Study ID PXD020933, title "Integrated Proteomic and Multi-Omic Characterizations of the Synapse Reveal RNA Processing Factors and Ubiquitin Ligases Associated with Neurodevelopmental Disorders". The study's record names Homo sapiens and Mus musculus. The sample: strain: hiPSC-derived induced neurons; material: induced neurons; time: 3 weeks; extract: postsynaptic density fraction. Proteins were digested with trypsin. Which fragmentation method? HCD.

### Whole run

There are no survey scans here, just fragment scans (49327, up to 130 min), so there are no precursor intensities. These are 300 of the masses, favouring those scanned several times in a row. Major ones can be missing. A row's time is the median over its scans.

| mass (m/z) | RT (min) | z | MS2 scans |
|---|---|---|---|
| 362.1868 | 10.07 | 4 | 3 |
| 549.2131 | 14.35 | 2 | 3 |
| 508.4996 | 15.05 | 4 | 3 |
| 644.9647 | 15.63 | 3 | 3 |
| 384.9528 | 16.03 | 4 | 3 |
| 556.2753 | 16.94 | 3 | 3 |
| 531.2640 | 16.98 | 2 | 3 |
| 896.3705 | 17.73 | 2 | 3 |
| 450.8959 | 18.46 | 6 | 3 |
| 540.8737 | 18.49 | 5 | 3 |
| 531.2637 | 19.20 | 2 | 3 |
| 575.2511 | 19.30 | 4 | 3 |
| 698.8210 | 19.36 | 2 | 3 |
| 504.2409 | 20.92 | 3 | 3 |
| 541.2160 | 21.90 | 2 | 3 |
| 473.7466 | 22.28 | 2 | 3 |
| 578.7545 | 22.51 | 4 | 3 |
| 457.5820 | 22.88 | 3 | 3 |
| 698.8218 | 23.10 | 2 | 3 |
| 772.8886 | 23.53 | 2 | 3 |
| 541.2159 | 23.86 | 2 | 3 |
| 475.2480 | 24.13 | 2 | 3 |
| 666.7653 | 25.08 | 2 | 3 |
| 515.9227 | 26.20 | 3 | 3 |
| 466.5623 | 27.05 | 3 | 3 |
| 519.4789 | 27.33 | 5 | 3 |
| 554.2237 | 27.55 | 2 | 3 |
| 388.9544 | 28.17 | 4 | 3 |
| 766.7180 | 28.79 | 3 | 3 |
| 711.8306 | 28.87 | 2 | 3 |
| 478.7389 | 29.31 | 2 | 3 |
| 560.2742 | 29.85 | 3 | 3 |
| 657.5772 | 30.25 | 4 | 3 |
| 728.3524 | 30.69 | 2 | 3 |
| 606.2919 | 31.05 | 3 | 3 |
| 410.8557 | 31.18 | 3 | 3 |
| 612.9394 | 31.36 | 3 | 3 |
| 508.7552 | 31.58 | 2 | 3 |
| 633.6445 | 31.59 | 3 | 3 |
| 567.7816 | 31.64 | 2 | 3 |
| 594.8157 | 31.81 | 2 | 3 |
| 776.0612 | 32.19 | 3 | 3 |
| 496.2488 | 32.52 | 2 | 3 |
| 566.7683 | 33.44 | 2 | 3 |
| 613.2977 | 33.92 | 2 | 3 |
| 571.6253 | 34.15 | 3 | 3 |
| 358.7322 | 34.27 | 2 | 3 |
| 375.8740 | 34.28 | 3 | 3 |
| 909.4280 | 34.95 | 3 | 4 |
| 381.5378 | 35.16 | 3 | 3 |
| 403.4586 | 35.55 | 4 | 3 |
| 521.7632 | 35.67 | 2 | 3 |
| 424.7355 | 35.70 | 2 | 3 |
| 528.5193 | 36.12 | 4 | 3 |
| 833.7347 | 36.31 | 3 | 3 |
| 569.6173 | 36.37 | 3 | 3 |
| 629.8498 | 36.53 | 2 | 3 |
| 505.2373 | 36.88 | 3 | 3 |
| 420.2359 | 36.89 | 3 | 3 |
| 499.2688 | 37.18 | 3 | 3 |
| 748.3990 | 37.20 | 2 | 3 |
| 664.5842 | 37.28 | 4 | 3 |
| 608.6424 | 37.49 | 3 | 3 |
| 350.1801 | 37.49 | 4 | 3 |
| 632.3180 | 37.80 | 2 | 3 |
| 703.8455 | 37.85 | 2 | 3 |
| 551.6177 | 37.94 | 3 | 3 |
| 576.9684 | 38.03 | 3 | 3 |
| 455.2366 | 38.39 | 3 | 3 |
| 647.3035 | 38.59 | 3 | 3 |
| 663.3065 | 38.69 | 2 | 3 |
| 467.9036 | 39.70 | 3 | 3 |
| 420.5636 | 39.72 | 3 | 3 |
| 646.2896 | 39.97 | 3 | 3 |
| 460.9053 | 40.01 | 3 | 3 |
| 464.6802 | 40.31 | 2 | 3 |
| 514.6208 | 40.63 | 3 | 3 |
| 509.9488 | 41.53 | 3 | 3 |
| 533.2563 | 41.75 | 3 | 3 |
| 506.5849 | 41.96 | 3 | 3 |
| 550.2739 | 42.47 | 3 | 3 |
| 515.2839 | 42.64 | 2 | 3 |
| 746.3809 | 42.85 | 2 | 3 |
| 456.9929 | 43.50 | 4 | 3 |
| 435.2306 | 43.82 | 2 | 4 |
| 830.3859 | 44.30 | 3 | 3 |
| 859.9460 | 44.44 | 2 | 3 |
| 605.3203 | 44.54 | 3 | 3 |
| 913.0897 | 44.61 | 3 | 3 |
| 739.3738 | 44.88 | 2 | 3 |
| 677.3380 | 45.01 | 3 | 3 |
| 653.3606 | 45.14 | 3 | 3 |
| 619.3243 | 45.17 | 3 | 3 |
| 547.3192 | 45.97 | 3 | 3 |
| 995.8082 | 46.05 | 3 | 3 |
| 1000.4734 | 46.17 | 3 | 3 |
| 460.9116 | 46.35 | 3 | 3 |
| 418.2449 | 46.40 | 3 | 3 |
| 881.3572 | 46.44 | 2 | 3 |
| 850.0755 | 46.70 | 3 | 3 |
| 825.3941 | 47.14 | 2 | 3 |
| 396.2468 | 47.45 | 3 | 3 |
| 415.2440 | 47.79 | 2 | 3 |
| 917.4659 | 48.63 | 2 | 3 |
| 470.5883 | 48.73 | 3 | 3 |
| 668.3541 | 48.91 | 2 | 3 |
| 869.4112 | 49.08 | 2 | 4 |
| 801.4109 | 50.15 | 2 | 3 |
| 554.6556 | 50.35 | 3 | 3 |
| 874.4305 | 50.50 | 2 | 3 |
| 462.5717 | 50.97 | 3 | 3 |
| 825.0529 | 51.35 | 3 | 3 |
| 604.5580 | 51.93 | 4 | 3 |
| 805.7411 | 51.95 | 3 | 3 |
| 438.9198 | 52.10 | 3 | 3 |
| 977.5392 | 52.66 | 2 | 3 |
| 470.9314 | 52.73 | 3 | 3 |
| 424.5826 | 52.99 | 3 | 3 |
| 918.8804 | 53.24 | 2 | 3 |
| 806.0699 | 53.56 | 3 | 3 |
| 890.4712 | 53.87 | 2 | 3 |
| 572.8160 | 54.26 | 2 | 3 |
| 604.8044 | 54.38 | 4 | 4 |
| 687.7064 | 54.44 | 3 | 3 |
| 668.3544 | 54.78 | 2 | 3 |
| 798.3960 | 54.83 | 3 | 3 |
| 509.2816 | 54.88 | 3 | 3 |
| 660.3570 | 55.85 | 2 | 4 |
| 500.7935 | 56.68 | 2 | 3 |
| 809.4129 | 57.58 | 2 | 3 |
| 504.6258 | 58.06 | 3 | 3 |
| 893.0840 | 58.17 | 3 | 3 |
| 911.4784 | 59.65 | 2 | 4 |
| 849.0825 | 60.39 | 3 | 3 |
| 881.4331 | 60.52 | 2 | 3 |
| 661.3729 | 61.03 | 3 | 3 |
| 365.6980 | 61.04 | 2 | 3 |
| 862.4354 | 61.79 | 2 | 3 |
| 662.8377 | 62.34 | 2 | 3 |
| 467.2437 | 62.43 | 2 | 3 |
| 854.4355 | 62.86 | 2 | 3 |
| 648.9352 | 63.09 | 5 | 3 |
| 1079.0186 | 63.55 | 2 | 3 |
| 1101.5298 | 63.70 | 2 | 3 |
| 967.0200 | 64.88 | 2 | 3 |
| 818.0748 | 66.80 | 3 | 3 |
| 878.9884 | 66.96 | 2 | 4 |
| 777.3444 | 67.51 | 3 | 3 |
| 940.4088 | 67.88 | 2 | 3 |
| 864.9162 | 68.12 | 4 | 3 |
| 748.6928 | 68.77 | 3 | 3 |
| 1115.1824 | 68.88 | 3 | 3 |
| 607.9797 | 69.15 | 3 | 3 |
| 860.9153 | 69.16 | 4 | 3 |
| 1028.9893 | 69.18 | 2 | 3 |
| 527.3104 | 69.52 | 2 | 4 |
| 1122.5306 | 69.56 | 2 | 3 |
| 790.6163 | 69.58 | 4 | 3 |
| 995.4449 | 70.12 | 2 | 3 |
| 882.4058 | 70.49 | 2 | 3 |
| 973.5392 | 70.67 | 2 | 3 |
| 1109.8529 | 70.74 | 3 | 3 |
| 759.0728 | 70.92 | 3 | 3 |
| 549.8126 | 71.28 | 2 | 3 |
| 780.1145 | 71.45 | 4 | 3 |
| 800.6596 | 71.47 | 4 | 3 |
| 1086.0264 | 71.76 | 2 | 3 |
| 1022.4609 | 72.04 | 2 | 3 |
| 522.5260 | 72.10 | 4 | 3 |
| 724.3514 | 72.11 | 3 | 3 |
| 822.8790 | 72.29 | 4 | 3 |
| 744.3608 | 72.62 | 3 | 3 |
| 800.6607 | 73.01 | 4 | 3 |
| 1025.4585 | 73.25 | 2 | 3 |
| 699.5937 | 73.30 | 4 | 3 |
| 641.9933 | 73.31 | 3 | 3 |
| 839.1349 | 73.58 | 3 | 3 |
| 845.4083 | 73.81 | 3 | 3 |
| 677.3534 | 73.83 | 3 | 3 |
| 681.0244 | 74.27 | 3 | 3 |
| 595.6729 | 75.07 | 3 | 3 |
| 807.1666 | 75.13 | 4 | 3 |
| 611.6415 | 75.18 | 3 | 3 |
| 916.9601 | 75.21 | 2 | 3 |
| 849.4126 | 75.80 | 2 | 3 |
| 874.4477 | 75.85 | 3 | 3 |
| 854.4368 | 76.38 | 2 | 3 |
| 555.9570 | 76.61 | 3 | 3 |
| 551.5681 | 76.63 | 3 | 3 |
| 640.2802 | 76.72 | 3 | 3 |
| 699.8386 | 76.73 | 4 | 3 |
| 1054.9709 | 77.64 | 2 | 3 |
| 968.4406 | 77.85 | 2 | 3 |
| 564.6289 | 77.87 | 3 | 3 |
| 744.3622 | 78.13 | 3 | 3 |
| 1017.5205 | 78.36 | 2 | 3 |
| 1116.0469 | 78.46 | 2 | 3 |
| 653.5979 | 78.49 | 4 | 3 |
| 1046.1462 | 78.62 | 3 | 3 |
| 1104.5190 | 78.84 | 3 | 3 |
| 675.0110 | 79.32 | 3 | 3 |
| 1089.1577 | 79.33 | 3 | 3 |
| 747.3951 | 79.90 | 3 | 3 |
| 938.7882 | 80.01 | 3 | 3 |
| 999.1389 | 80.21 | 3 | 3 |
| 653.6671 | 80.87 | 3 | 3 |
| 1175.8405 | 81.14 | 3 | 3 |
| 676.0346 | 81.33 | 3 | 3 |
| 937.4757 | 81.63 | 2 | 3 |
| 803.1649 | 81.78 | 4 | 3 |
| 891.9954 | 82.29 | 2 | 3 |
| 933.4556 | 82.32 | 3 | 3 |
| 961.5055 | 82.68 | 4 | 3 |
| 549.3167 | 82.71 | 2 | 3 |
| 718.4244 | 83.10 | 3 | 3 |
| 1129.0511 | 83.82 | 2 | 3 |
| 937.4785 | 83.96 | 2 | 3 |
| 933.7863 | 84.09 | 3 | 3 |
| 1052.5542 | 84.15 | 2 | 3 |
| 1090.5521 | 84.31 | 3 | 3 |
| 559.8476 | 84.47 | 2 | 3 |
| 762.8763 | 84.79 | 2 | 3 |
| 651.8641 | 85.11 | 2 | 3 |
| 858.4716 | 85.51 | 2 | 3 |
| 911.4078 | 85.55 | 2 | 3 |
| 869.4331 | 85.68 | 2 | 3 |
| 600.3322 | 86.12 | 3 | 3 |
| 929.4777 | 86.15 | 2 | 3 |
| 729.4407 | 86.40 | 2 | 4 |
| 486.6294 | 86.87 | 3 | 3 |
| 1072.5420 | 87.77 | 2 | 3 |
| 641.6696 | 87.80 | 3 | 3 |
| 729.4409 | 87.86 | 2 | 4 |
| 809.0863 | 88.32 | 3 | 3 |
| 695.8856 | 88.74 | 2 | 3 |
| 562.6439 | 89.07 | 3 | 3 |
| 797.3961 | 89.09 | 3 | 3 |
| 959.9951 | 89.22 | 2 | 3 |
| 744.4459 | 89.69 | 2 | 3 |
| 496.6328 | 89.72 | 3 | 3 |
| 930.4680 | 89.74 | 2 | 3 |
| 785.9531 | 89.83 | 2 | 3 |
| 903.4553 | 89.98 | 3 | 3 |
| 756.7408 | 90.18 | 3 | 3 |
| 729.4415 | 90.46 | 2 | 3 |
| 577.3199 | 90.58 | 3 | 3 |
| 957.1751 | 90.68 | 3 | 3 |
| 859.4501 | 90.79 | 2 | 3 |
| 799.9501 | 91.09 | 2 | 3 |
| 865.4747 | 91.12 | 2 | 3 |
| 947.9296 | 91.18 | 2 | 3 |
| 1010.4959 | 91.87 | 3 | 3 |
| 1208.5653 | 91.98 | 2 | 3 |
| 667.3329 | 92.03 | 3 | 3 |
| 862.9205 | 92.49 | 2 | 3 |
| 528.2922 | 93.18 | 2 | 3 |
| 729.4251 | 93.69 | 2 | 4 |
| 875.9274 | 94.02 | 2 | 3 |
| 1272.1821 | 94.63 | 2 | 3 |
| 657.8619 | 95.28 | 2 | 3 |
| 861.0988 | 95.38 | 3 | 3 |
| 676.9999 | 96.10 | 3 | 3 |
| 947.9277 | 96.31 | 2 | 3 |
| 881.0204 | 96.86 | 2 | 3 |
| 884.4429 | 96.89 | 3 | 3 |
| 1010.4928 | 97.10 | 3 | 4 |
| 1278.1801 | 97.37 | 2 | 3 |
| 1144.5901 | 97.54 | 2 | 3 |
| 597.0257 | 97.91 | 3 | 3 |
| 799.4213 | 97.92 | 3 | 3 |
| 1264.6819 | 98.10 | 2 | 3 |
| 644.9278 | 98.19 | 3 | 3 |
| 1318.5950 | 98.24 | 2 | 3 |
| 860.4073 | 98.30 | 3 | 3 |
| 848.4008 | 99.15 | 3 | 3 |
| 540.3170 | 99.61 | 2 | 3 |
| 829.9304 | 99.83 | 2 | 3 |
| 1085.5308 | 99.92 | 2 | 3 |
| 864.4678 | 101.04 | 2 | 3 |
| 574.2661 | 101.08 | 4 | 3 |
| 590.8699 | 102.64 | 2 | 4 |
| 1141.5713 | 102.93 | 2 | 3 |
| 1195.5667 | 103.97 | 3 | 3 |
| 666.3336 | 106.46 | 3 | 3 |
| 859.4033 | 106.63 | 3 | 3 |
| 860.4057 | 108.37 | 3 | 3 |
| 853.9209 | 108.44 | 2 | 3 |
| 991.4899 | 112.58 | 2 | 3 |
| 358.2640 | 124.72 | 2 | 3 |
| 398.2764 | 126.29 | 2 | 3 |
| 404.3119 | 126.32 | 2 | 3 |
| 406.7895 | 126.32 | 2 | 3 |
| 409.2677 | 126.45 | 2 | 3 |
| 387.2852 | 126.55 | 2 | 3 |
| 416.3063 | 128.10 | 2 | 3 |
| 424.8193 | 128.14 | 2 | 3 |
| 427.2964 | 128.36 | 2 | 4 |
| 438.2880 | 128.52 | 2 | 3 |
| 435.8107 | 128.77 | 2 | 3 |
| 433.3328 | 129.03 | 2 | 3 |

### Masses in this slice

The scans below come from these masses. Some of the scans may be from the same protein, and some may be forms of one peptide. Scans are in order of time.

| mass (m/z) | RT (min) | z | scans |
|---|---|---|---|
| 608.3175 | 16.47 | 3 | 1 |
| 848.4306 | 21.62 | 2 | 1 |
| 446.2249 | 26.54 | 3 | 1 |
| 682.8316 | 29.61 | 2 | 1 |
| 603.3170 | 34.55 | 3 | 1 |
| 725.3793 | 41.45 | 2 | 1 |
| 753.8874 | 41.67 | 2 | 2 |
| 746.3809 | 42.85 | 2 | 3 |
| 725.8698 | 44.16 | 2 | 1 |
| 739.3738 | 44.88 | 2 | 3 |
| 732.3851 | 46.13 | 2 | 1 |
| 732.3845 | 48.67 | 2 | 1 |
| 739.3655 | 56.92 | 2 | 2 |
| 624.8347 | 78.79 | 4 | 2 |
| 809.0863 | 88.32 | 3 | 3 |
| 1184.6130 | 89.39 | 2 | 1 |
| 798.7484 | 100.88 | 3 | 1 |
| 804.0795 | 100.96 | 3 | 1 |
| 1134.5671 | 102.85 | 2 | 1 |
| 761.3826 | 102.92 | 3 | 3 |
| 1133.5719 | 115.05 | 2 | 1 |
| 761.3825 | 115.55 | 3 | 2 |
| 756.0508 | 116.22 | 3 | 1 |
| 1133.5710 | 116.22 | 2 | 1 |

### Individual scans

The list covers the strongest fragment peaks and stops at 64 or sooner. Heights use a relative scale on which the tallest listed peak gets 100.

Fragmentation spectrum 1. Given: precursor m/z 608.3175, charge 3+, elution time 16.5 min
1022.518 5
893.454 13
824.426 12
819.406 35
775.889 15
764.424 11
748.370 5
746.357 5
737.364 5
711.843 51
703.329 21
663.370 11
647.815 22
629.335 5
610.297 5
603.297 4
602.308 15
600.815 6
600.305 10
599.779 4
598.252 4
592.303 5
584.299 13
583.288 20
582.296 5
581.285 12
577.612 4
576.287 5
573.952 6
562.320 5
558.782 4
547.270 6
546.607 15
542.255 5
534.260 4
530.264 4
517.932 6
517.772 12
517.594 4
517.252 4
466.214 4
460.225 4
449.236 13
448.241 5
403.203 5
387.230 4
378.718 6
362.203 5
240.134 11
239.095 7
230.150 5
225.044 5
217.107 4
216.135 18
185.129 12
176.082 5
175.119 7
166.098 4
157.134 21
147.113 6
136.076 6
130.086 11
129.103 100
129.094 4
Top hit: KTEKSNIEETTISSQK
How sure: confident, 99%
Also possible: nothing close
From: Alpha-internexin (INA, Q16352)
Fragment ions: 129.103 [y1-H2O] | 130.086 [y1-NH3] | 147.113 [y1] | 230.150 [b2] | 362.203 [y3] | 449.236 [y4] | 530.264 [b9^2] | 562.320 [y5] | 602.308 [parent-H2O^3] | 663.370 [y6] | 764.424 [y7] | 893.454 [y8]

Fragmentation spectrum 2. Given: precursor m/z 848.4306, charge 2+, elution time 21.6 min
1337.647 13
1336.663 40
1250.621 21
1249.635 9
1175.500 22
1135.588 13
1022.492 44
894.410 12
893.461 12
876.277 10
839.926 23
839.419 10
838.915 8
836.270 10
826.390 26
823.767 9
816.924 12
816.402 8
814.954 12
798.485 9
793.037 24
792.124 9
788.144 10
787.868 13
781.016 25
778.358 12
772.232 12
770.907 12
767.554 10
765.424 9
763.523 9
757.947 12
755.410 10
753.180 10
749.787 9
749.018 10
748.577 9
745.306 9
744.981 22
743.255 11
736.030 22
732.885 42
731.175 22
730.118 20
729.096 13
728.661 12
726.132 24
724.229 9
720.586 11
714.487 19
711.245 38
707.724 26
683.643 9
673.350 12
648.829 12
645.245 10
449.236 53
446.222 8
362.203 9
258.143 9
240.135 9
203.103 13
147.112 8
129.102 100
Top hit: TEKSNIEETTISSQK selected as M+1
How sure: confident, 99%
Also possible: nothing close
From: Alpha-internexin (INA, Q16352)
Fragment ions: 129.102 [y1-H2O] | 147.112 [y1] | 203.103 [a2] | 258.143 [y2-NH3] | 362.203 [y3] | 446.222 [b4] | 449.236 [y4] | 673.350 [b6] | 732.885 [y13^2] | 838.915 [parent-H2O^2] | 839.419 [parent-NH3^2] | 839.926 [parent-NH3^2 13C] | 893.461 [y8] | 1022.492 [y9] | 1135.588 [y10] | 1249.635 [y11] | 1336.663 [y12]

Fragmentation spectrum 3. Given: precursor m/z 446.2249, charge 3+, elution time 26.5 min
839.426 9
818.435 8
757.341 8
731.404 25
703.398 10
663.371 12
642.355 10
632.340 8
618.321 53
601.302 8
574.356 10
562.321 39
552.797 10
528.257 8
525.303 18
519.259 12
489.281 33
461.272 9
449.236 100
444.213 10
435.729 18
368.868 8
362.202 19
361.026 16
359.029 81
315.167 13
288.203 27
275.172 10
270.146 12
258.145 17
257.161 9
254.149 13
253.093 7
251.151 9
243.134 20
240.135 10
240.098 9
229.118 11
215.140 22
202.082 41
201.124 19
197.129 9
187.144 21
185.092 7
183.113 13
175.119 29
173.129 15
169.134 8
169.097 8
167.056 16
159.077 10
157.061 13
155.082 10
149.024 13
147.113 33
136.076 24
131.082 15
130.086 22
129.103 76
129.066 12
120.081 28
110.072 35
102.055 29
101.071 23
Against scan 1, this peptide measures about 486.28 Da lighter. Recurring here: scan 1's y1, y3, y4, y5 and y6.
Top hit: SNIEETTISSQK
How sure: confident, 99%
Also possible: nothing close
From: Alpha-internexin (INA, Q16352)
Fragment ions: 101.071 [imm Q] | 102.055 [imm E] | 129.103 [y1-H2O] | 130.086 [y1-NH3] | 147.113 [y1] | 202.082 [b2] | 257.161 [y2-H2O] | 258.145 [y2-NH3] | 275.172 [y2] | 315.167 [b3] | 362.202 [y3] | 444.213 [b4] | 449.236 [y4] | 562.321 [y5] | 663.371 [y6] | 757.341 [b7-H2O]
Further peaks fit a co-eluting peptide: ASLENSLR, 2+, precursor 445.24. Ions: 159.077 [b2] | 175.119 [y1] | 288.203 [y2] | 489.281 [y4] | 618.321 [y5] | 731.404 [y6] | 818.435 [y7]

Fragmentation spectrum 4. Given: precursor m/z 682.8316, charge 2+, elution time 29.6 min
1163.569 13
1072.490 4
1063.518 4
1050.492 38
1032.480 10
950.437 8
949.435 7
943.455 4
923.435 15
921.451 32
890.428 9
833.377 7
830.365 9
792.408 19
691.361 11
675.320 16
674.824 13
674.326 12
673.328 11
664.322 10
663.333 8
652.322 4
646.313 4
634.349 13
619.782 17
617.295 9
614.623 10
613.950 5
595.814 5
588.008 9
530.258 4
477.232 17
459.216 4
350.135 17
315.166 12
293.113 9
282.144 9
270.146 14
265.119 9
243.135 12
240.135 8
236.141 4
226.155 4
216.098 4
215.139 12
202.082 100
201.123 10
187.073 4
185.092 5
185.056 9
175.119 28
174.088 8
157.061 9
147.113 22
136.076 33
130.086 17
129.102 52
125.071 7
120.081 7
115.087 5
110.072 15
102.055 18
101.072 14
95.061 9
Top hit: SNIEETTIS(fo)SQK
How sure: tentative, 45%
Also possible: SNIEETTISS(fo)QK (tentative, 45%)
These differ only in where the modification sits.
From: Alpha-internexin (INA, Q16352)
Fragment ions (first sequence): 101.072 [imm Q] | 102.055 [imm E] | 129.102 [y1-H2O] | 130.086 [y1-NH3] | 147.113 [y1] | 174.088 [a2] | 185.056 [b2-NH3] | 202.082 [b2] | 315.166 [b3] | 459.216 [y4-H2O] | 477.232 [y4] | 691.361 [y6] | 792.408 [y7] | 921.451 [y8] | 1032.480 [y9-H2O] | 1050.492 [y9] | 1163.569 [y10]

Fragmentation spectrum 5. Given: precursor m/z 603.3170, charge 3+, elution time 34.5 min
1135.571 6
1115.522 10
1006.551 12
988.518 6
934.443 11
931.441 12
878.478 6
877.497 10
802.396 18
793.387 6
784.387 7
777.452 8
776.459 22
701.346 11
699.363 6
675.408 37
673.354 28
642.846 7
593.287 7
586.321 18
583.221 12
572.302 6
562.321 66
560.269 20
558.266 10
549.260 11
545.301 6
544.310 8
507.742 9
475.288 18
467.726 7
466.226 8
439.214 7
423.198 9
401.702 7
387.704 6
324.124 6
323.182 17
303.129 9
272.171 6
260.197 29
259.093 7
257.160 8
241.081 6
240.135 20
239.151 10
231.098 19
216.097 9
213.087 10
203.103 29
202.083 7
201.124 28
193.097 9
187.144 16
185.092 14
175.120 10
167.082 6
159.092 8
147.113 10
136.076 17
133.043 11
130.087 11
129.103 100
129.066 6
Top hit: TEKSNIEETTISSQKI
How sure: confident, 99%
Also possible: nothing close
From: Alpha-internexin (INA, Q16352)
Fragment ions: 201.124 [IS internal] | 202.083 [SN internal] | 203.103 [a2] | 213.087 [b2-H2O] | 216.097 [SQ internal] | 231.098 [b2] | 241.081 [EE-H2O internal] | 257.160 [QK internal] | 259.093 [EE internal] | 260.197 [y2] | 303.129 [SSQ internal] | 401.702 [b7^2] | 466.226 [b8^2] | 475.288 [y4] | 507.742 [b9-H2O^2] | 544.310 [y5-H2O] | 558.266 [b10-H2O^2] | 560.269 [b5] | 562.321 [y5] | 673.354 [b6] | 675.408 [y6] | 776.459 [y7] | 784.387 [b7-H2O] | 802.396 [b7] | 877.497 [y8] | 931.441 [b8] | 1006.551 [y9] | 1115.522 [b10-H2O]

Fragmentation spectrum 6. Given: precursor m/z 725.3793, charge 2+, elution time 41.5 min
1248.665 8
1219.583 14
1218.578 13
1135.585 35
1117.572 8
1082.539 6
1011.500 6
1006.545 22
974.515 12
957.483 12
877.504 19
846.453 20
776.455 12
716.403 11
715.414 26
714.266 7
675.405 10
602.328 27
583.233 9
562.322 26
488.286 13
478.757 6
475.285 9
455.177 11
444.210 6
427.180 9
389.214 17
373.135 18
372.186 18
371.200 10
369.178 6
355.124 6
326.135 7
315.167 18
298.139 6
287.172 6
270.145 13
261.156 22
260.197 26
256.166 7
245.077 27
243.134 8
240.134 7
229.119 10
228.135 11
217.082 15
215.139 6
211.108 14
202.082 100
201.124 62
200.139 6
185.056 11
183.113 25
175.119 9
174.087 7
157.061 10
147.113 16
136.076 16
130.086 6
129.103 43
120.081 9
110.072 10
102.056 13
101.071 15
Compared with scan 3, this peptide measures about 113.09 Da heavier. The peaks in common include scan 3's b2, b3 and b4. Moved by the same mass: scan 3's y1 to 260.197 (y2 here), y3 to 475.285 (y4 here), y4 to 562.322 (y5 here), y5 to 675.405 (y6 here), y6 to 776.455 (y7 here).
Top hit: SNIEETTISSQKI
How sure: confident, 99%
Also possible: nothing close
From: Alpha-internexin (INA, Q16352)
Fragment ions: 101.071 [imm Q] | 102.056 [imm E] | 174.087 [a2] | 185.056 [b2-NH3] | 202.082 [b2] | 260.197 [y2] | 287.172 [a3] | 298.139 [b3-NH3] | 315.167 [b3] | 427.180 [b4-NH3] | 444.210 [b4] | 475.285 [y4] | 562.322 [y5] | 675.405 [y6] | 776.455 [y7] | 877.504 [y8] | 1006.545 [y9] | 1117.572 [y10-H2O] | 1135.585 [y10] | 1248.665 [y11]

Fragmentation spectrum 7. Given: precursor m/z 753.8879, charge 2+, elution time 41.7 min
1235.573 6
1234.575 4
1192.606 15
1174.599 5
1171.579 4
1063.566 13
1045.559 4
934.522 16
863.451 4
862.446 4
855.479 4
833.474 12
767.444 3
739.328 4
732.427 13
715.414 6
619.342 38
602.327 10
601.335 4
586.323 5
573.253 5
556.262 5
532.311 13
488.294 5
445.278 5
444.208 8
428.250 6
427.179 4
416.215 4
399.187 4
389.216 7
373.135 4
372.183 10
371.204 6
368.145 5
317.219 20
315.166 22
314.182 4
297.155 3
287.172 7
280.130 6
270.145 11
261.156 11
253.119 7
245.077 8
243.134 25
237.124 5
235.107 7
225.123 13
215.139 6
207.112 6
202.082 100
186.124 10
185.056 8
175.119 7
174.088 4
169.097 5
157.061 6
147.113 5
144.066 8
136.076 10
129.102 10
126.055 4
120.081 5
Relative to scan 6, this peptide measures about 57.02 Da heavier. The peaks in common include that scan's b2, b3 and b4. Moved by the same mass: that scan's y2 to 317.219, y4 to 532.311, y5 to 619.342, y6 to 732.427, y7 to 833.474.
Top hit: SNIEETTISSQK(cam)I
How sure: leaning, 75%
Also possible: nothing close
From: Alpha-internexin (INA, Q16352), if the peptide is right
Fragment ions: 174.088 [a2] | 185.056 [b2-NH3] | 202.082 [b2] | 215.139 [TI internal] | 225.123 [IE-H2O internal] | 243.134 [IE internal] | 287.172 [a3] | 297.155 [b3-H2O] | 314.182 [QK(cam) internal] | 315.166 [b3] | 317.219 [y2] | 416.215 [a4] | 427.179 [b4-NH3] | 428.250 [y3-NH3] | 444.208 [b4] | 445.278 [y3] | 532.311 [y4] | 573.253 [b5] | 601.335 [y5-H2O] | 619.342 [y5] | 732.427 [y6] | 833.474 [y7] | 934.522 [y8] | 1045.559 [y9-H2O] | 1063.566 [y9] | 1174.599 [y10-H2O] | 1192.606 [y10]

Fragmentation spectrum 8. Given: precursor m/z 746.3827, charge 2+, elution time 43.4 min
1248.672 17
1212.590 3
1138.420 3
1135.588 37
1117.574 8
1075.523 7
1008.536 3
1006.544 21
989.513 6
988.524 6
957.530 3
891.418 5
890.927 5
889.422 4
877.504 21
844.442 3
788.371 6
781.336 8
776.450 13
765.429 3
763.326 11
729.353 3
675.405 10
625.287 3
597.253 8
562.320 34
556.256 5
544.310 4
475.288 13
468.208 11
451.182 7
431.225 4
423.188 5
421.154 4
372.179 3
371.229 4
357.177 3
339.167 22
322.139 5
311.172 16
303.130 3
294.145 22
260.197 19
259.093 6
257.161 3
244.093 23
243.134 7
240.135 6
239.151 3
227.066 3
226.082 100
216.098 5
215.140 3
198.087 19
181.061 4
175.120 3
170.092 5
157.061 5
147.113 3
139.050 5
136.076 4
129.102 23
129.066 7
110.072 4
Against scan 6, the neutral mass is about 42.01 Da heavier. Recurring here: scan 6's y4, y5, y6, y7, y8, y9, y10 and y11. Shifted by that mass: scan 6's b2 to 244.093, b3 to 357.177.
Top hit: (ac)-SNIEETTISSQKI
How sure: leaning, 65%
Also possible: nothing close
From: Alpha-internexin (INA, Q16352), if the peptide is right
Fragment ions: 215.140 [TI internal] | 216.098 [a2] | 226.082 [b2-H2O] | 227.066 [b2-NH3] | 243.134 [IE internal] | 244.093 [b2] | 257.161 [QK internal] | 259.093 [EE internal] | 260.197 [y2] | 303.130 [SSQ internal] | 339.167 [b3-H2O] | 357.177 [b3] | 371.229 [y3-NH3] | 372.179 [IEE internal] | 431.225 [SSQK internal] | 468.208 [b4-H2O] | 475.288 [y4] | 544.310 [y5-H2O] | 562.320 [y5] | 597.253 [b5-H2O] | 675.405 [y6] | 776.450 [y7] | 877.504 [y8] | 988.524 [y9-H2O] | 989.513 [y9-NH3] | 1006.544 [y9] | 1117.574 [y10-H2O] | 1135.588 [y10] | 1248.672 [y11]

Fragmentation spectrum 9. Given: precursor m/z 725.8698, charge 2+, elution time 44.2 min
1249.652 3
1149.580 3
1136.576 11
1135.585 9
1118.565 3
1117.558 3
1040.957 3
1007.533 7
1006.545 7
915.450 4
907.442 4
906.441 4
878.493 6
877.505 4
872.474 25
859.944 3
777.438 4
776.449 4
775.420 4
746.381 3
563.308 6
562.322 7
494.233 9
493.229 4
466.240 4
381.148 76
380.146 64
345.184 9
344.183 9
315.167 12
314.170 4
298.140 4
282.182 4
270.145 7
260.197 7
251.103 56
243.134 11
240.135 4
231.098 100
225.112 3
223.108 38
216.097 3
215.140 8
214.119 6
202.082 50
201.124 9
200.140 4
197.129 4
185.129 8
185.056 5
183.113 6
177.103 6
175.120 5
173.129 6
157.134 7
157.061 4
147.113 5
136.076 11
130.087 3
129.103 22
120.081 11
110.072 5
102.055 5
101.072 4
Compared with scan 6, this peptide measures about 0.98 Da heavier. Recurring here: scan 6's b2, b3 and y2. Shifted by that mass: scan 6's y5 to 563.308, y7 to 777.438, y8 to 878.493, y9 to 1007.533, y10 to 1136.576.
Top hit: SNIEETTISSQ(deam)KI
How sure: fairly confident, 85%
Also possible: nothing close
From: Alpha-internexin (INA, Q16352)
Fragment ions: 102.055 [imm E] | 185.056 [b2-NH3] | 202.082 [b2] | 260.197 [y2] | 298.140 [b3-NH3] | 315.167 [b3] | 563.308 [y5] | 777.438 [y7] | 878.493 [y8] | 1007.533 [y9] | 1118.565 [y10-H2O] | 1136.576 [y10] | 1249.652 [y11]

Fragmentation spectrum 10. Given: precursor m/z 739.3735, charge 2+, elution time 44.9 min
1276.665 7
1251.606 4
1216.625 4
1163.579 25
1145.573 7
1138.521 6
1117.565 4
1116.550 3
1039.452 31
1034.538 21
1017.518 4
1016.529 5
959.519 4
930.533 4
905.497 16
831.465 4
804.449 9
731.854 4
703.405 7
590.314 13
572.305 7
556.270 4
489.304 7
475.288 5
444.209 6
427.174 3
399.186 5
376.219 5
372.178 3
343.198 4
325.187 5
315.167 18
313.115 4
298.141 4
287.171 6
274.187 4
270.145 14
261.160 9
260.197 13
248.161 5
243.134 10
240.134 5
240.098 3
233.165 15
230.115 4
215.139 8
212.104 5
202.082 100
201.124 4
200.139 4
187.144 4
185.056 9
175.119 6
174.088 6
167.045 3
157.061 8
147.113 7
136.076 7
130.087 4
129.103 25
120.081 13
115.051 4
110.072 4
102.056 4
Compared with scan 6, the neutral mass is about 27.99 Da heavier. The peaks in common include scan 6's b2, b3, b4, y2 and y4. Shifted by that mass: that scan's y5 to 590.314, y6 to 703.405, y7 to 804.449, y8 to 905.497, y9 to 1034.538.
Top hit: SNIEETTIS(fo)SQKI
How sure: fairly confident, 85%
Also possible: nothing close
From: Alpha-internexin (INA, Q16352)
Fragment ions: 102.056 [imm E] | 174.088 [a2] | 185.056 [b2-NH3] | 187.144 [TI-CO internal] | 202.082 [b2] | 215.139 [TI internal] | 243.134 [IE internal] | 260.197 [y2] | 287.171 [a3] | 298.141 [b3-NH3] | 315.167 [b3] | 343.198 [y6-H2O^2] | 372.178 [IEE internal] | 444.209 [b4] | 475.288 [y4] | 572.305 [y5-H2O] | 590.314 [y5] | 703.405 [y6] | 804.449 [y7] | 905.497 [y8] | 1016.529 [y9-H2O] | 1017.518 [y9-NH3] | 1034.538 [y9] | 1145.573 [y10-H2O] | 1163.579 [y10] | 1276.665 [y11]

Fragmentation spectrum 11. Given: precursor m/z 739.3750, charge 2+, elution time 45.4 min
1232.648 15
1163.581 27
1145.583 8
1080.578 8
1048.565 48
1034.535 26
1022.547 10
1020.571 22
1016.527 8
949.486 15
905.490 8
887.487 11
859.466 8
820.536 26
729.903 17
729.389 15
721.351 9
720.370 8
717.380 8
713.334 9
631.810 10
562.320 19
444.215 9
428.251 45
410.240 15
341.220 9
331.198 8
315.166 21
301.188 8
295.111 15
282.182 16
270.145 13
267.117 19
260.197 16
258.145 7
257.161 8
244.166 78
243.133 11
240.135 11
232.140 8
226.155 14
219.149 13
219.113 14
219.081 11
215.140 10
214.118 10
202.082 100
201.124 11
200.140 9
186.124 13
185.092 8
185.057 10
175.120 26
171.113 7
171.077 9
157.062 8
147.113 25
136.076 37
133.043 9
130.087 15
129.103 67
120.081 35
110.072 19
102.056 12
Top hit: SNIEET(fo)TISSQKI
How sure: tentative, 45%
Also possible: SNIEETT(fo)ISSQKI (tentative, 45%)
These differ only in where the modification sits.
From: Alpha-internexin (INA, Q16352)
Fragment ions (first sequence): 102.056 [imm E] | 185.057 [b2-NH3] | 202.082 [b2] | 260.197 [y2] | 315.166 [b3] | 562.320 [y5] | 887.487 [y8-H2O] | 905.490 [y8] | 1016.527 [y9-H2O] | 1034.535 [y9] | 1163.581 [y10]

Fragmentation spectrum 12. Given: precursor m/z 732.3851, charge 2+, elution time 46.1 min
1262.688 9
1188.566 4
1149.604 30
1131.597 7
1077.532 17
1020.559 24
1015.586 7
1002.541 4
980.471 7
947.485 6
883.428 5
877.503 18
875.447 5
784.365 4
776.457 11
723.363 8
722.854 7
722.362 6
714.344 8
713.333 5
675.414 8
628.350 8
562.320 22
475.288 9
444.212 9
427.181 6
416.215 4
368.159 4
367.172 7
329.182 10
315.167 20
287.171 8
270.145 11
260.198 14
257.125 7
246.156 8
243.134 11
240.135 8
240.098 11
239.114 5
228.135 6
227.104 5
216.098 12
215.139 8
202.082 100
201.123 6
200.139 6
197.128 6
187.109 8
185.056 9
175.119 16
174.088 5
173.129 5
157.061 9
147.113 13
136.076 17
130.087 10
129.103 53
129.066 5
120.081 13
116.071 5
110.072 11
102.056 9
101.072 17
Relative to scan 6, this peptide measures about 14.01 Da heavier. Shared peaks include that scan's b3, b4, y2, y4, y5, y6, y7 and y8. Shifted by that mass: scan 6's y9 to 1020.559, y10 to 1149.604, y11 to 1262.688.
Top hit: SNIEE(me)TTISSQKI
How sure: fairly confident, 90%
Also possible: nothing close
From: Alpha-internexin (INA, Q16352)
Fragment ions: 101.072 [imm Q] | 102.056 [imm E] | 173.129 [IS-CO internal] | 174.088 [a2] | 185.056 [b2-NH3] | 197.128 [TI-H2O internal] | 200.139 [NI-CO internal] | 201.123 [IS internal] | 202.082 [b2] | 215.139 [TI internal] | 216.098 [SQ internal] | 228.135 [NI internal] | 243.134 [IE internal] | 260.198 [y2] | 287.171 [a3] | 315.167 [b3] | 416.215 [a4] | 427.181 [b4-NH3] | 444.212 [b4] | 475.288 [y4] | 562.320 [y5] | 675.414 [y6] | 776.457 [y7] | 877.503 [y8] | 1002.541 [y9-H2O] | 1020.559 [y9] | 1131.597 [y10-H2O] | 1149.604 [y10] | 1262.688 [y11]

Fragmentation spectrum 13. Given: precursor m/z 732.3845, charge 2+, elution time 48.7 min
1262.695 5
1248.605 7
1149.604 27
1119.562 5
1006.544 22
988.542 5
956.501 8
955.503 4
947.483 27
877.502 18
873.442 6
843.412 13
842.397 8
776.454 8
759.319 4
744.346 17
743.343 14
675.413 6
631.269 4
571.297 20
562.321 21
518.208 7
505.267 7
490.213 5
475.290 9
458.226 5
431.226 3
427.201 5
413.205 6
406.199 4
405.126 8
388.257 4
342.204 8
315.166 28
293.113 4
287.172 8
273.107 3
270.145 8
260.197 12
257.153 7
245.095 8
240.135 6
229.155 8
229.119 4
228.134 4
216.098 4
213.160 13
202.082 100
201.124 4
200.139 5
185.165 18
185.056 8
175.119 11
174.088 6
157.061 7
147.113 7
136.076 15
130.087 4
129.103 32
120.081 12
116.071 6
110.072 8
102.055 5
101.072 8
Same precursor as scan 12, but 3 min later. A modification may sit on another residue here, which would move the fragments between the two sites. Shared peaks include that scan's b3, y2, y4, y5, y7, y8, y10 and y11.
Top hit: SNIE(me)ETTISSQKI
How sure: fairly confident, 90%
Also possible: nothing close
From: Alpha-internexin (INA, Q16352)
Fragment ions: 101.072 [imm Q] | 102.055 [imm E] | 174.088 [a2] | 185.056 [b2-NH3] | 200.139 [NI-CO internal] | 201.124 [IS internal] | 202.082 [b2] | 216.098 [SQ internal] | 228.134 [NI internal] | 229.155 [IE(me)-CO internal] | 257.153 [IE(me) internal] | 260.197 [y2] | 273.107 [E(me)E internal] | 287.172 [a3] | 315.166 [b3] | 388.257 [y3] | 431.226 [SSQK internal] | 458.226 [b4] | 475.290 [y4] | 562.321 [y5] | 776.454 [y7] | 877.502 [y8] | 988.542 [y9-H2O] | 1006.544 [y9] | 1149.604 [y10] | 1262.695 [y11]

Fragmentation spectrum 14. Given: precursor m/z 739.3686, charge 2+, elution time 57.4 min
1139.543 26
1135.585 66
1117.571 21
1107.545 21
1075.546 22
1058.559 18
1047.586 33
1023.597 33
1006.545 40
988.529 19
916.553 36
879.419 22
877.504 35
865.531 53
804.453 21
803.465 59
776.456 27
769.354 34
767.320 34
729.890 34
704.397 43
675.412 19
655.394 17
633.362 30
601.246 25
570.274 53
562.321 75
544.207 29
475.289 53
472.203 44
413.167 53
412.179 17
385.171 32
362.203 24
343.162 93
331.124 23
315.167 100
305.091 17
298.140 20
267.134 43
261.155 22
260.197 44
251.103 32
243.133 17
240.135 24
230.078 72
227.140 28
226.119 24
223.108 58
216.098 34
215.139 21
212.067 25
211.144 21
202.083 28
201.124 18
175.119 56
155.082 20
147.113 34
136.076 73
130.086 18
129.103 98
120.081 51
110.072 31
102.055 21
Against scan 6, the neutral mass is about 27.98 Da heavier. Recurring here: scan 6's y2, y4, y5, y6, y7, y8, y9 and y10.
Top hit: (fo)-SNIEETTISSQKI
How sure: fairly confident, 85%
Also possible: nothing close
From: Alpha-internexin (INA, Q16352)
Fragment ions: 102.055 [imm E] | 202.083 [a2] | 212.067 [b2-H2O] | 230.078 [b2] | 260.197 [y2] | 315.167 [a3] | 343.162 [b3] | 472.203 [b4] | 475.289 [y4] | 562.321 [y5] | 601.246 [b5] | 675.412 [y6] | 776.456 [y7] | 877.504 [y8] | 988.529 [y9-H2O] | 1006.545 [y9] | 1117.571 [y10-H2O] | 1135.585 [y10]

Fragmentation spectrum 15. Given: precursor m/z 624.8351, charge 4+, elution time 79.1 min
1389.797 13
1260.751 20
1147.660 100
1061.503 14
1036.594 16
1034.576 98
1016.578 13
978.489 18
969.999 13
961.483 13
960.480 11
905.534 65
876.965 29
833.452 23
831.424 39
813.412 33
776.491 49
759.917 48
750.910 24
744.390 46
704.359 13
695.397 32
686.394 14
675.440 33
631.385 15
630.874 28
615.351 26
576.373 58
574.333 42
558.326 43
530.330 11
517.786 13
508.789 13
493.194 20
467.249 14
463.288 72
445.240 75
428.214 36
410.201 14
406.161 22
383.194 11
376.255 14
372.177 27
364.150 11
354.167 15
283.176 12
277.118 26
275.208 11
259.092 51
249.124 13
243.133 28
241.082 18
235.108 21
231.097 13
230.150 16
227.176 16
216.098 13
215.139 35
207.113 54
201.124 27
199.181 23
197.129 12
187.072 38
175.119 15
Top hit: KTSQIGESFEEILEETVISTKK
How sure: confident, 99%
Also possible: nothing close
From: Alpha-internexin (INA, Q16352)
Fragment ions: 187.072 [GE internal] | 199.181 [IL-CO internal] | 201.124 [TV internal] | 207.113 [SF-CO internal] | 215.139 [EI-CO internal] | 216.098 [SQ internal] | 227.176 [IL internal] | 230.150 [b2] | 231.097 [ET internal] | 235.108 [SF internal] | 241.082 [EE-H2O internal] | 243.133 [EI internal] | 249.124 [FE-CO internal] | 259.092 [EE internal] | 275.208 [y2] | 277.118 [FE internal] | 354.167 [EEI-H2O internal] | 364.150 [ESF internal] | 372.177 [EEI internal] | 376.255 [y3] | 406.161 [FEE internal] | 428.214 [b4-NH3] | 445.240 [b4] | 463.288 [y4] | 493.194 [ESFE internal] | 508.789 [y9-H2O^2] | 517.786 [y9^2] | 530.330 [a5] | 558.326 [b5] | 574.333 [y10^2] | 576.373 [y5] | 615.351 [b6] | 630.874 [y11^2] | 675.440 [y6] | 686.394 [y12-H2O^2] | 695.397 [y12^2] | 744.390 [b7] | 750.910 [y13-H2O^2] | 759.917 [y13^2] | 776.491 [y7] | 813.412 [b8-H2O] | 831.424 [b8] | 833.452 [y14^2] | 876.965 [y15^2] | 905.534 [y8] | 960.480 [b9-H2O] | 961.483 [y17-NH3^2] | 969.999 [y17^2] | 978.489 [b9] | 1034.576 [y9] | 1147.660 [y10] | 1260.751 [y11] | 1389.797 [y12]

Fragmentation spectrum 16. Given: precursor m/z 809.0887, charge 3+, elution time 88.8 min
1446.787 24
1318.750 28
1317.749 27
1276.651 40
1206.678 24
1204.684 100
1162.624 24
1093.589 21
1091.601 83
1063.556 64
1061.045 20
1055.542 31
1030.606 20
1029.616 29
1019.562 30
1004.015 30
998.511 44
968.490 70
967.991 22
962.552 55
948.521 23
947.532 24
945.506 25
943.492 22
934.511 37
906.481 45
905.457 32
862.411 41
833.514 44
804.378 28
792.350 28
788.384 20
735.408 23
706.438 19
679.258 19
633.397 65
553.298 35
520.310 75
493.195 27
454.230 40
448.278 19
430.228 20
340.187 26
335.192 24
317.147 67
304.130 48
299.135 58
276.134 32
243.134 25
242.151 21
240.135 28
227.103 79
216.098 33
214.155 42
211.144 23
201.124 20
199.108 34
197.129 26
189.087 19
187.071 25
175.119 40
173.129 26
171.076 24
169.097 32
Top hit: TSQIGESFEEILEETVISTK(cam)K
How sure: leaning, 65%
Also possible: TSQIGESFEEILEETVISTKK(cam) (doubtful, 10%)
These differ only in where the modification sits.
From: Alpha-internexin (INA, Q16352), if the peptide is right
Fragment ions (first sequence): 171.076 [b2-H2O] | 189.087 [b2] | 299.135 [b3-H2O] | 317.147 [b3] | 430.228 [b4] | 493.195 [ESFE internal] | 520.310 [y4] | 633.397 [y5] | 833.514 [y7] | 962.552 [y8] | 998.511 [y17^2] | 1091.601 [y9] | 1204.684 [y10] | 1317.749 [y11] | 1318.750 [y11 13C] | 1446.787 [y12]

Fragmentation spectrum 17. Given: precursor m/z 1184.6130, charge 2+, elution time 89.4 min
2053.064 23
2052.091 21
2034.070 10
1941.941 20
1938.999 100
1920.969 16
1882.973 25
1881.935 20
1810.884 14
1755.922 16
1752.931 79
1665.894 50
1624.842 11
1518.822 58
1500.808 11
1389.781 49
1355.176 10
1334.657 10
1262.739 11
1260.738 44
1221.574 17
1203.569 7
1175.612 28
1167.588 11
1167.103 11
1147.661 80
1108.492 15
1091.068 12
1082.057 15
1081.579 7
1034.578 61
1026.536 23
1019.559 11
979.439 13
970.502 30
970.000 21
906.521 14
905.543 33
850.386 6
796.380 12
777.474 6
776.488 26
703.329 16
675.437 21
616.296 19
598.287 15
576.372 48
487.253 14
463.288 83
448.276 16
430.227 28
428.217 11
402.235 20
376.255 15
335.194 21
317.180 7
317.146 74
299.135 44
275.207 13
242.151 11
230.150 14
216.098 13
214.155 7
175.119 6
Compared with scan 15, this peptide measures about 128.10 Da lighter. The peaks in common include that scan's y6, y7, y8, y9, y10, y11, y12 and y17^2. Shifted by that mass: that scan's b4 to 317.146 (b3 here), b5 to 430.227 (b4 here), b6 to 487.253 (b5 here), b7 to 616.296 (b6 here), b8 to 703.329 (b7 here).
Top hit: TSQIGESFEEILEETVISTKK
How sure: confident, 99%
Also possible: nothing close
From: Alpha-internexin (INA, Q16352)
Fragment ions: 214.155 [QI-CO internal] | 216.098 [SQ internal] | 230.150 [TK internal] | 242.151 [QI internal] | 275.207 [y2] | 299.135 [b3-H2O] | 317.146 [b3] | 317.180 [STK internal] | 376.255 [y3] | 402.235 [a4] | 428.217 [QIGE internal] | 430.227 [b4] | 463.288 [y4] | 487.253 [b5] | 576.372 [y5] | 598.287 [b6-H2O] | 616.296 [b6] | 675.437 [y6] | 703.329 [b7] | 776.488 [y7] | 850.386 [b8] | 905.543 [y8] | 970.000 [y17^2] | 970.502 [y17^2 13C] | 979.439 [b9] | 1026.536 [y18^2] | 1034.578 [y9] | 1081.579 [y19-H2O^2] | 1082.057 [y19-NH3^2] | 1108.492 [b10] | 1147.661 [y10] | 1175.612 [parent-H2O^2] | 1203.569 [b11-H2O] | 1221.574 [b11] | 1260.738 [y11] | 1334.657 [b12] | 1389.781 [y12] | 1500.808 [y13-H2O] | 1518.822 [y13] | 1665.894 [y14] | 1752.931 [y15] | 1881.935 [y16] | 1920.969 [y17-H2O] | 1938.999 [y17] | 2034.070 [y18-H2O] | 2052.091 [y18]

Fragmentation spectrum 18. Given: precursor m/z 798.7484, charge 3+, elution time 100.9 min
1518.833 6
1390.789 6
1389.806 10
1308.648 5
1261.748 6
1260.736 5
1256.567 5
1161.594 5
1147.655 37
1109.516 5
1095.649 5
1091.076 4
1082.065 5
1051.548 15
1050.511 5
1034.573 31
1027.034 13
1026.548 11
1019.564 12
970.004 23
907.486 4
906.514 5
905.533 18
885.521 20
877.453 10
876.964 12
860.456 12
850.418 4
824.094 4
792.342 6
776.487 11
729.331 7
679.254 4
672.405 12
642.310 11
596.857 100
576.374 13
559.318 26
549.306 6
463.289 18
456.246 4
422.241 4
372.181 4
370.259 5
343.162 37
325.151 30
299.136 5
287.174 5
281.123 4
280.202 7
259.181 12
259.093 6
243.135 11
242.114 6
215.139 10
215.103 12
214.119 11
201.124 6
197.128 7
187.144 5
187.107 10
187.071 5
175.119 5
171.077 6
Against scan 17, the neutral mass is about 26.01 Da heavier. Shared peaks include that scan's y8, y9, y10, y11, y12, y13, y17^2 and y18^2. Moved by the same mass: scan 17's b3 to 343.162, b4 to 456.246, b6 to 642.310, b7 to 729.331.
Top hit: (+26)-TSQIGESFEEILEETVISTKK
How sure: fairly confident, 85%
Also possible: nothing close
From: Alpha-internexin (INA, Q16352)
Fragment ions: 187.071 [GE internal] | 187.107 [a2] | 201.124 [TV internal] | 215.103 [b2] | 215.139 [EI-CO internal] | 243.135 [EI internal] | 259.093 [EE internal] | 325.151 [b3-H2O] | 343.162 [b3] | 456.246 [b4] | 463.289 [y4] | 576.374 [y5] | 642.310 [b6] | 729.331 [b7] | 776.487 [y7] | 876.964 [y15^2] | 905.533 [y8] | 970.004 [y17^2] | 1026.548 [y18^2] | 1034.573 [y9] | 1082.065 [y19-NH3^2] | 1147.655 [y10] | 1260.736 [y11] | 1261.748 [y11 13C] | 1389.806 [y12] | 1518.833 [y13]

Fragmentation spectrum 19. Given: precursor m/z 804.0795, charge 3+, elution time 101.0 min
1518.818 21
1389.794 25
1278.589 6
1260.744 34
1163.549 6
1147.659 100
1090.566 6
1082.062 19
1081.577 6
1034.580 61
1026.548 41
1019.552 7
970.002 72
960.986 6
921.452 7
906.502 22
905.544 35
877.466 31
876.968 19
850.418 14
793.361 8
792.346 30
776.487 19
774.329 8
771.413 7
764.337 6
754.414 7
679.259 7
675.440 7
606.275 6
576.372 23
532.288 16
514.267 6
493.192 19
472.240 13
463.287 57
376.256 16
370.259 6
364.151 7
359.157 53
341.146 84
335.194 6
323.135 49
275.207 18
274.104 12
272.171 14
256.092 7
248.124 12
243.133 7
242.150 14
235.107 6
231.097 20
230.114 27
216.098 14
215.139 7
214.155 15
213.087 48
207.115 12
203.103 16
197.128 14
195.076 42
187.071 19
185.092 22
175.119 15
Compared with scan 17, this peptide measures about 42.01 Da heavier. Recurring here: that scan's y7, y9, y10, y11, y12, y13, y17^2 and y18^2. Shifted by that mass: that scan's b3 to 359.157, b4 to 472.240.
Top hit: (ac)-TSQIGESFEEILEETVISTKK
How sure: fairly confident, 90%
Also possible: nothing close
From: Alpha-internexin (INA, Q16352)
Fragment ions: 187.071 [GE internal] | 203.103 [a2] | 207.115 [SF-CO internal] | 213.087 [b2-H2O] | 214.155 [QI-CO internal] | 215.139 [EI-CO internal] | 216.098 [SQ internal] | 231.097 [b2] | 235.107 [SF internal] | 242.150 [QI internal] | 243.133 [EI internal] | 256.092 [GES-H2O internal] | 274.104 [GES internal] | 275.207 [y2] | 341.146 [b3-H2O] | 359.157 [b3] | 364.151 [ESF internal] | 376.256 [y3] | 463.287 [y4] | 472.240 [b4] | 493.192 [ESFE internal] | 576.372 [y5] | 675.440 [y6] | 776.487 [y7] | 876.968 [y15^2] | 877.466 [y15^2 13C] | 960.986 [y17-H2O^2] | 970.002 [y17^2] | 1026.548 [y18^2] | 1034.580 [y9] | 1081.577 [y19-H2O^2] | 1082.062 [y19-NH3^2] | 1090.566 [y19^2] | 1147.659 [y10] | 1260.744 [y11] | 1389.794 [y12] | 1518.818 [y13]

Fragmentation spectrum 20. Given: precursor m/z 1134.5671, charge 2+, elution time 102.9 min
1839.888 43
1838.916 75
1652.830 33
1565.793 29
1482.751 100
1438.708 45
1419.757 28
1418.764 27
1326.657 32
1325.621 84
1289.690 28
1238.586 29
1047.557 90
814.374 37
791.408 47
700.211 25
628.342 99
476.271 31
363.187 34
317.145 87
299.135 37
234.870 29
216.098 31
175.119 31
Top hit: TSQIGESFEEILEETVIS(fo)TK
How sure: doubtful, 30%
Also possible: TSQIGESFEEILEETVIST(fo)K (doubtful, 10%)
These differ only in where the modification sits.
From: Alpha-internexin (INA, Q16352), if the peptide is right
Fragment ions (first sequence): 299.135 [b3-H2O] | 317.145 [b3] | 363.187 [y3] | 476.271 [y4] | 1047.557 [y9] | 1289.690 [y11] | 1565.793 [y13] | 1652.830 [y14]

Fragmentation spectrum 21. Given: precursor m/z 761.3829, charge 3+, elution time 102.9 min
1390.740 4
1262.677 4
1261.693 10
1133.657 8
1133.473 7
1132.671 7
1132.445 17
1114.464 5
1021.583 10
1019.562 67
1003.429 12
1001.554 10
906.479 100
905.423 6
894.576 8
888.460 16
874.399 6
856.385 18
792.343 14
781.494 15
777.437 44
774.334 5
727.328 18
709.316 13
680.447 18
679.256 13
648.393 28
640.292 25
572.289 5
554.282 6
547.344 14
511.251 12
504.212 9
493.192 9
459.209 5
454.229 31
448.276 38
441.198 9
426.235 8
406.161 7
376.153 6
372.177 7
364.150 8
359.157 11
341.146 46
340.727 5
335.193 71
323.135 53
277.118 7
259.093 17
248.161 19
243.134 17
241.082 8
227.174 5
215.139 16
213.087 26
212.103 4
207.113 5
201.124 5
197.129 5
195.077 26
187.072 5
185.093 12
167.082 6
Relative to scan 19, the neutral mass is about 128.09 Da lighter. Recurring here: scan 19's b3. Moved by the same mass: scan 19's y3 to 248.161 (y2 here), y4 to 335.193 (y3 here), y5 to 448.276 (y4 here), y6 to 547.344 (y5 here), y7 to 648.393 (y6 here).
Top hit: (ac)-TSQIGESFEEILEETVISTK
How sure: leaning, 75%
Also possible: nothing close
From: Alpha-internexin (INA, Q16352), if the peptide is right
Fragment ions: 187.072 [GE internal] | 201.124 [TV internal] | 213.087 [b2-H2O] | 215.139 [EI-CO internal] | 227.174 [IL internal] | 241.082 [EE-H2O internal] | 243.134 [EI internal] | 248.161 [y2] | 259.093 [EE internal] | 277.118 [FE internal] | 335.193 [y3] | 341.146 [b3-H2O] | 359.157 [b3] | 364.150 [ESF internal] | 372.177 [EEI internal] | 406.161 [FEE internal] | 448.276 [y4] | 454.229 [b4-H2O] | 459.209 [EETV internal] | 493.192 [ESFE internal] | 511.251 [b5-H2O] | 547.344 [y5] | 640.292 [b6-H2O] | 648.393 [y6] | 727.328 [b7-H2O] | 777.437 [y7] | 874.399 [b8-H2O] | 888.460 [y8-H2O] | 906.479 [y8] | 1001.554 [y9-H2O] | 1003.429 [b9-H2O] | 1019.562 [y9] | 1133.473 [b10-NH3] | 1261.693 [y11] | 1390.740 [y12]

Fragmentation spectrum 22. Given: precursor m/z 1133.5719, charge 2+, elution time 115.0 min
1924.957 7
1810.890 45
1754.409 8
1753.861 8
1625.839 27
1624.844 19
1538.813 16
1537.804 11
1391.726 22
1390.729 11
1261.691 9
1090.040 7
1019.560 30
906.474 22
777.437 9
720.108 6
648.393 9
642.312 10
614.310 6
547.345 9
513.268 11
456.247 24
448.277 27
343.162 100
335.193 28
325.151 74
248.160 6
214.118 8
Compared with scan 18, this peptide measures about 128.09 Da lighter. The peaks in common include that scan's b3, b4 and b6. Moved by the same mass: scan 18's y4 to 335.193 (y3 here), y5 to 448.277 (y4 here), y7 to 648.393 (y6 here), y8 to 777.437 (y7 here), y9 to 906.474 (y8 here).
Top hit: (+26)-TSQIGESFEEILEETVISTK
How sure: fairly confident, 85%
Also possible: nothing close
From: Alpha-internexin (INA, Q16352)
Fragment ions: 248.160 [y2] | 325.151 [b3-H2O] | 335.193 [y3] | 343.162 [b3] | 448.277 [y4] | 456.247 [b4] | 513.268 [b5] | 547.345 [y5] | 642.312 [b6] | 648.393 [y6] | 777.437 [y7] | 906.474 [y8] | 1019.560 [y9] | 1261.691 [y11] | 1390.729 [y12] | 1537.804 [y13] | 1538.813 [y13 13C] | 1624.844 [y14] | 1625.839 [y14 13C] | 1810.890 [y16]

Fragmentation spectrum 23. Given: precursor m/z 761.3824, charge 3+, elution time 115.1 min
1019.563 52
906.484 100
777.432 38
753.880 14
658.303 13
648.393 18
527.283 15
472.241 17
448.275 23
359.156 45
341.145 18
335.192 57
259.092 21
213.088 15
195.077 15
Top hit: (ac)-TSQIGESFEEILEETVISTK
How sure: tentative, 40%
Also possible: nothing close
From: Alpha-internexin (INA, Q16352), if the peptide is right
Fragment ions: 213.088 [b2-H2O] | 259.092 [EE internal] | 335.192 [y3] | 341.145 [b3-H2O] | 359.156 [b3] | 448.275 [y4] | 472.241 [b4] | 648.393 [y6] | 658.303 [b6] | 777.432 [y7] | 906.484 [y8] | 1019.563 [y9]

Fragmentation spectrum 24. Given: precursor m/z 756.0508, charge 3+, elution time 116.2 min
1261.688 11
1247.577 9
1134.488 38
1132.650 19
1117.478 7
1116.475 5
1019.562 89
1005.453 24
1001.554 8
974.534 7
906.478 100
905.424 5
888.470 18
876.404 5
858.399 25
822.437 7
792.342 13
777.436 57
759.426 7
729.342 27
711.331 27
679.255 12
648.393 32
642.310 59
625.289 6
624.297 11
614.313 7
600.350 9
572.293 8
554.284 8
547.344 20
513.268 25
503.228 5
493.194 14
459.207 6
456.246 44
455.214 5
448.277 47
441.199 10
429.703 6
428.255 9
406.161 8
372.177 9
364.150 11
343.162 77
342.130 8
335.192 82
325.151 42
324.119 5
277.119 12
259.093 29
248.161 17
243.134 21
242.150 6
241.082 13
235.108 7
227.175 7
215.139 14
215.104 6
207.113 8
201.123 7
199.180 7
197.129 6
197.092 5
Same neutral mass as scan 22, at another charge. Shared peaks include scan 22's y3, y4, y5, y6, y7, y8, y9 and y11.
Top hit: (+26)-TSQIGESFEEILEETVISTK
How sure: fairly confident, 90%
Also possible: nothing close
From: Alpha-internexin (INA, Q16352)
Fragment ions: 197.092 [b2-H2O] | 199.180 [IL-CO internal] | 201.123 [TV internal] | 207.113 [SF-CO internal] | 215.104 [b2] | 215.139 [EI-CO internal] | 227.175 [IL internal] | 235.108 [SF internal] | 241.082 [EE-H2O internal] | 242.150 [QI internal] | 243.134 [EI internal] | 248.161 [y2] | 259.093 [EE internal] | 277.119 [FE internal] | 325.151 [b3-H2O] | 335.192 [y3] | 343.162 [b3] | 364.150 [ESF internal] | 372.177 [EEI internal] | 406.161 [FEE internal] | 448.277 [y4] | 456.246 [b4] | 459.207 [EETV internal] | 493.194 [ESFE internal] | 513.268 [b5] | 547.344 [y5] | 614.313 [a6] | 624.297 [b6-H2O] | 625.289 [b6-NH3] | 642.310 [b6] | 648.393 [y6] | 711.331 [b7-H2O] | 729.342 [b7] | 759.426 [y7-H2O] | 777.436 [y7] | 858.399 [b8-H2O] | 876.404 [b8] | 888.470 [y8-H2O] | 906.478 [y8] | 1001.554 [y9-H2O] | 1005.453 [b9] | 1019.562 [y9] | 1116.475 [b10-H2O] | 1117.478 [b10-NH3] | 1132.650 [y10] | 1134.488 [b10] | 1247.577 [b11] | 1261.688 [y11]

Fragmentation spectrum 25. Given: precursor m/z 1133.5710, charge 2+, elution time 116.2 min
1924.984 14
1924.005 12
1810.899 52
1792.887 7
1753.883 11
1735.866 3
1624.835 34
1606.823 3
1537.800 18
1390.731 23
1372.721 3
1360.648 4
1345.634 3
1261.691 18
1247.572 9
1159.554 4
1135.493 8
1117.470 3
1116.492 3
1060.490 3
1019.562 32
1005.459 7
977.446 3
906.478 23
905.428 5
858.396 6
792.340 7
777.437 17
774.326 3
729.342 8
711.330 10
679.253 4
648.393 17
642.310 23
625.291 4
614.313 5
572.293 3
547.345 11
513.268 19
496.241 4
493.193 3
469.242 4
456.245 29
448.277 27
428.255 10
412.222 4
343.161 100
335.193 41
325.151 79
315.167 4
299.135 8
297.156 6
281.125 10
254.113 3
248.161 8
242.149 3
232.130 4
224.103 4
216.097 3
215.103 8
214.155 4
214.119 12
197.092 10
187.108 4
Same precursor as scan 22. Recurring here: scan 22's y7, y8, y9, y11, y12, y13, y14 and y16.
Top hit: (+26)-TSQIGESFEEILEETVISTK
How sure: leaning, 75%
Also possible: nothing close
From: Alpha-internexin (INA, Q16352), if the peptide is right
Fragment ions: 187.108 [a2] | 197.092 [b2-H2O] | 214.155 [QI-CO internal] | 215.103 [b2] | 216.097 [SQ internal] | 242.149 [QI internal] | 248.161 [y2] | 315.167 [a3] | 325.151 [b3-H2O] | 335.193 [y3] | 343.161 [b3] | 448.277 [y4] | 456.245 [b4] | 493.193 [ESFE internal] | 496.241 [b5-NH3] | 513.268 [b5] | 547.345 [y5] | 614.313 [a6] | 642.310 [b6] | 648.393 [y6] | 711.330 [b7-H2O] | 729.342 [b7] | 777.437 [y7] | 858.396 [b8-H2O] | 906.478 [y8] | 1005.459 [b9] | 1019.562 [y9] | 1116.492 [b10-H2O] | 1117.470 [b10-NH3] | 1247.572 [b11] | 1261.691 [y11] | 1372.721 [y12-H2O] | 1390.731 [y12] | 1537.800 [y13] | 1606.823 [y14-H2O] | 1624.835 [y14] | 1735.866 [y15-H2O] | 1753.883 [y15] | 1792.887 [y16-H2O] | 1810.899 [y16]

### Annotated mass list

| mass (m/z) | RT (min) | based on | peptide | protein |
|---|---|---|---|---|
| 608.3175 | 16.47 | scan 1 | KTEKSNIEETTISSQK | INA |
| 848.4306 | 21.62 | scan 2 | TEKSNIEETTISSQK selected as M+1 | INA |
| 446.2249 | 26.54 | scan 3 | SNIEETTISSQK | INA |
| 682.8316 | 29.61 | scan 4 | SNIEETTIS(fo)SQK (site uncertain) | INA |
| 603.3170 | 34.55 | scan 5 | TEKSNIEETTISSQKI | INA |
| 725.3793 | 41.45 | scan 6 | SNIEETTISSQKI | INA |
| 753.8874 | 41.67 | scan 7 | SNIEETTISSQK(cam)I (uncertain) | INA, if the peptide is right |
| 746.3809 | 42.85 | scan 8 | (ac)-SNIEETTISSQKI (uncertain) | INA, if the peptide is right |
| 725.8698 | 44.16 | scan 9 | SNIEETTISSQ(deam)KI | INA |
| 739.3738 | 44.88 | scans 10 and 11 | SNIEETTIS(fo)SQKI | INA |
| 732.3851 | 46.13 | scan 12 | SNIEE(me)TTISSQKI | INA |
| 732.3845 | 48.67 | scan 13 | SNIE(me)ETTISSQKI | INA |
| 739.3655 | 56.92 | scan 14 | (fo)-SNIEETTISSQKI | INA |
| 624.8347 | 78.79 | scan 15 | KTSQIGESFEEILEETVISTKK | INA |
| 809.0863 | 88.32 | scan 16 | TSQIGESFEEILEETVISTK(cam)K (uncertain) | INA, if the peptide is right |
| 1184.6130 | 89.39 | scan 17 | TSQIGESFEEILEETVISTKK | INA |
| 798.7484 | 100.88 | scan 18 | (+26)-TSQIGESFEEILEETVISTKK | INA |
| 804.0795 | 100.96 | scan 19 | (ac)-TSQIGESFEEILEETVISTKK | INA |
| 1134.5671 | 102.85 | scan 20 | TSQIGESFEEILEETVIS(fo)TK (only a guess) | INA, if the peptide is right |
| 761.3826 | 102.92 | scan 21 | (ac)-TSQIGESFEEILEETVISTK (uncertain) | INA, if the peptide is right |
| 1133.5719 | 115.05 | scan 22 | (+26)-TSQIGESFEEILEETVISTK | INA |
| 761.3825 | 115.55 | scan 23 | (ac)-TSQIGESFEEILEETVISTK (only a guess) | INA, if the peptide is right |
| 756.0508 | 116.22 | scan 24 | (+26)-TSQIGESFEEILEETVISTK | INA |
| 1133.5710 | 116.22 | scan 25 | (+26)-TSQIGESFEEILEETVISTK (uncertain) | INA, if the peptide is right |

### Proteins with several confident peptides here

- Scans 1, 2, 3, 4, 5, 6, 9, 10, 11, 12, 13, 14, 15, 17, 18, 19, 22 and 24: 8 peptides of Alpha-internexin (INA, Q16352). These scans cover residues 462-499 of its 499 residues. Scans 7, 8, 16, 20, 21, 23 and 25 may belong here too.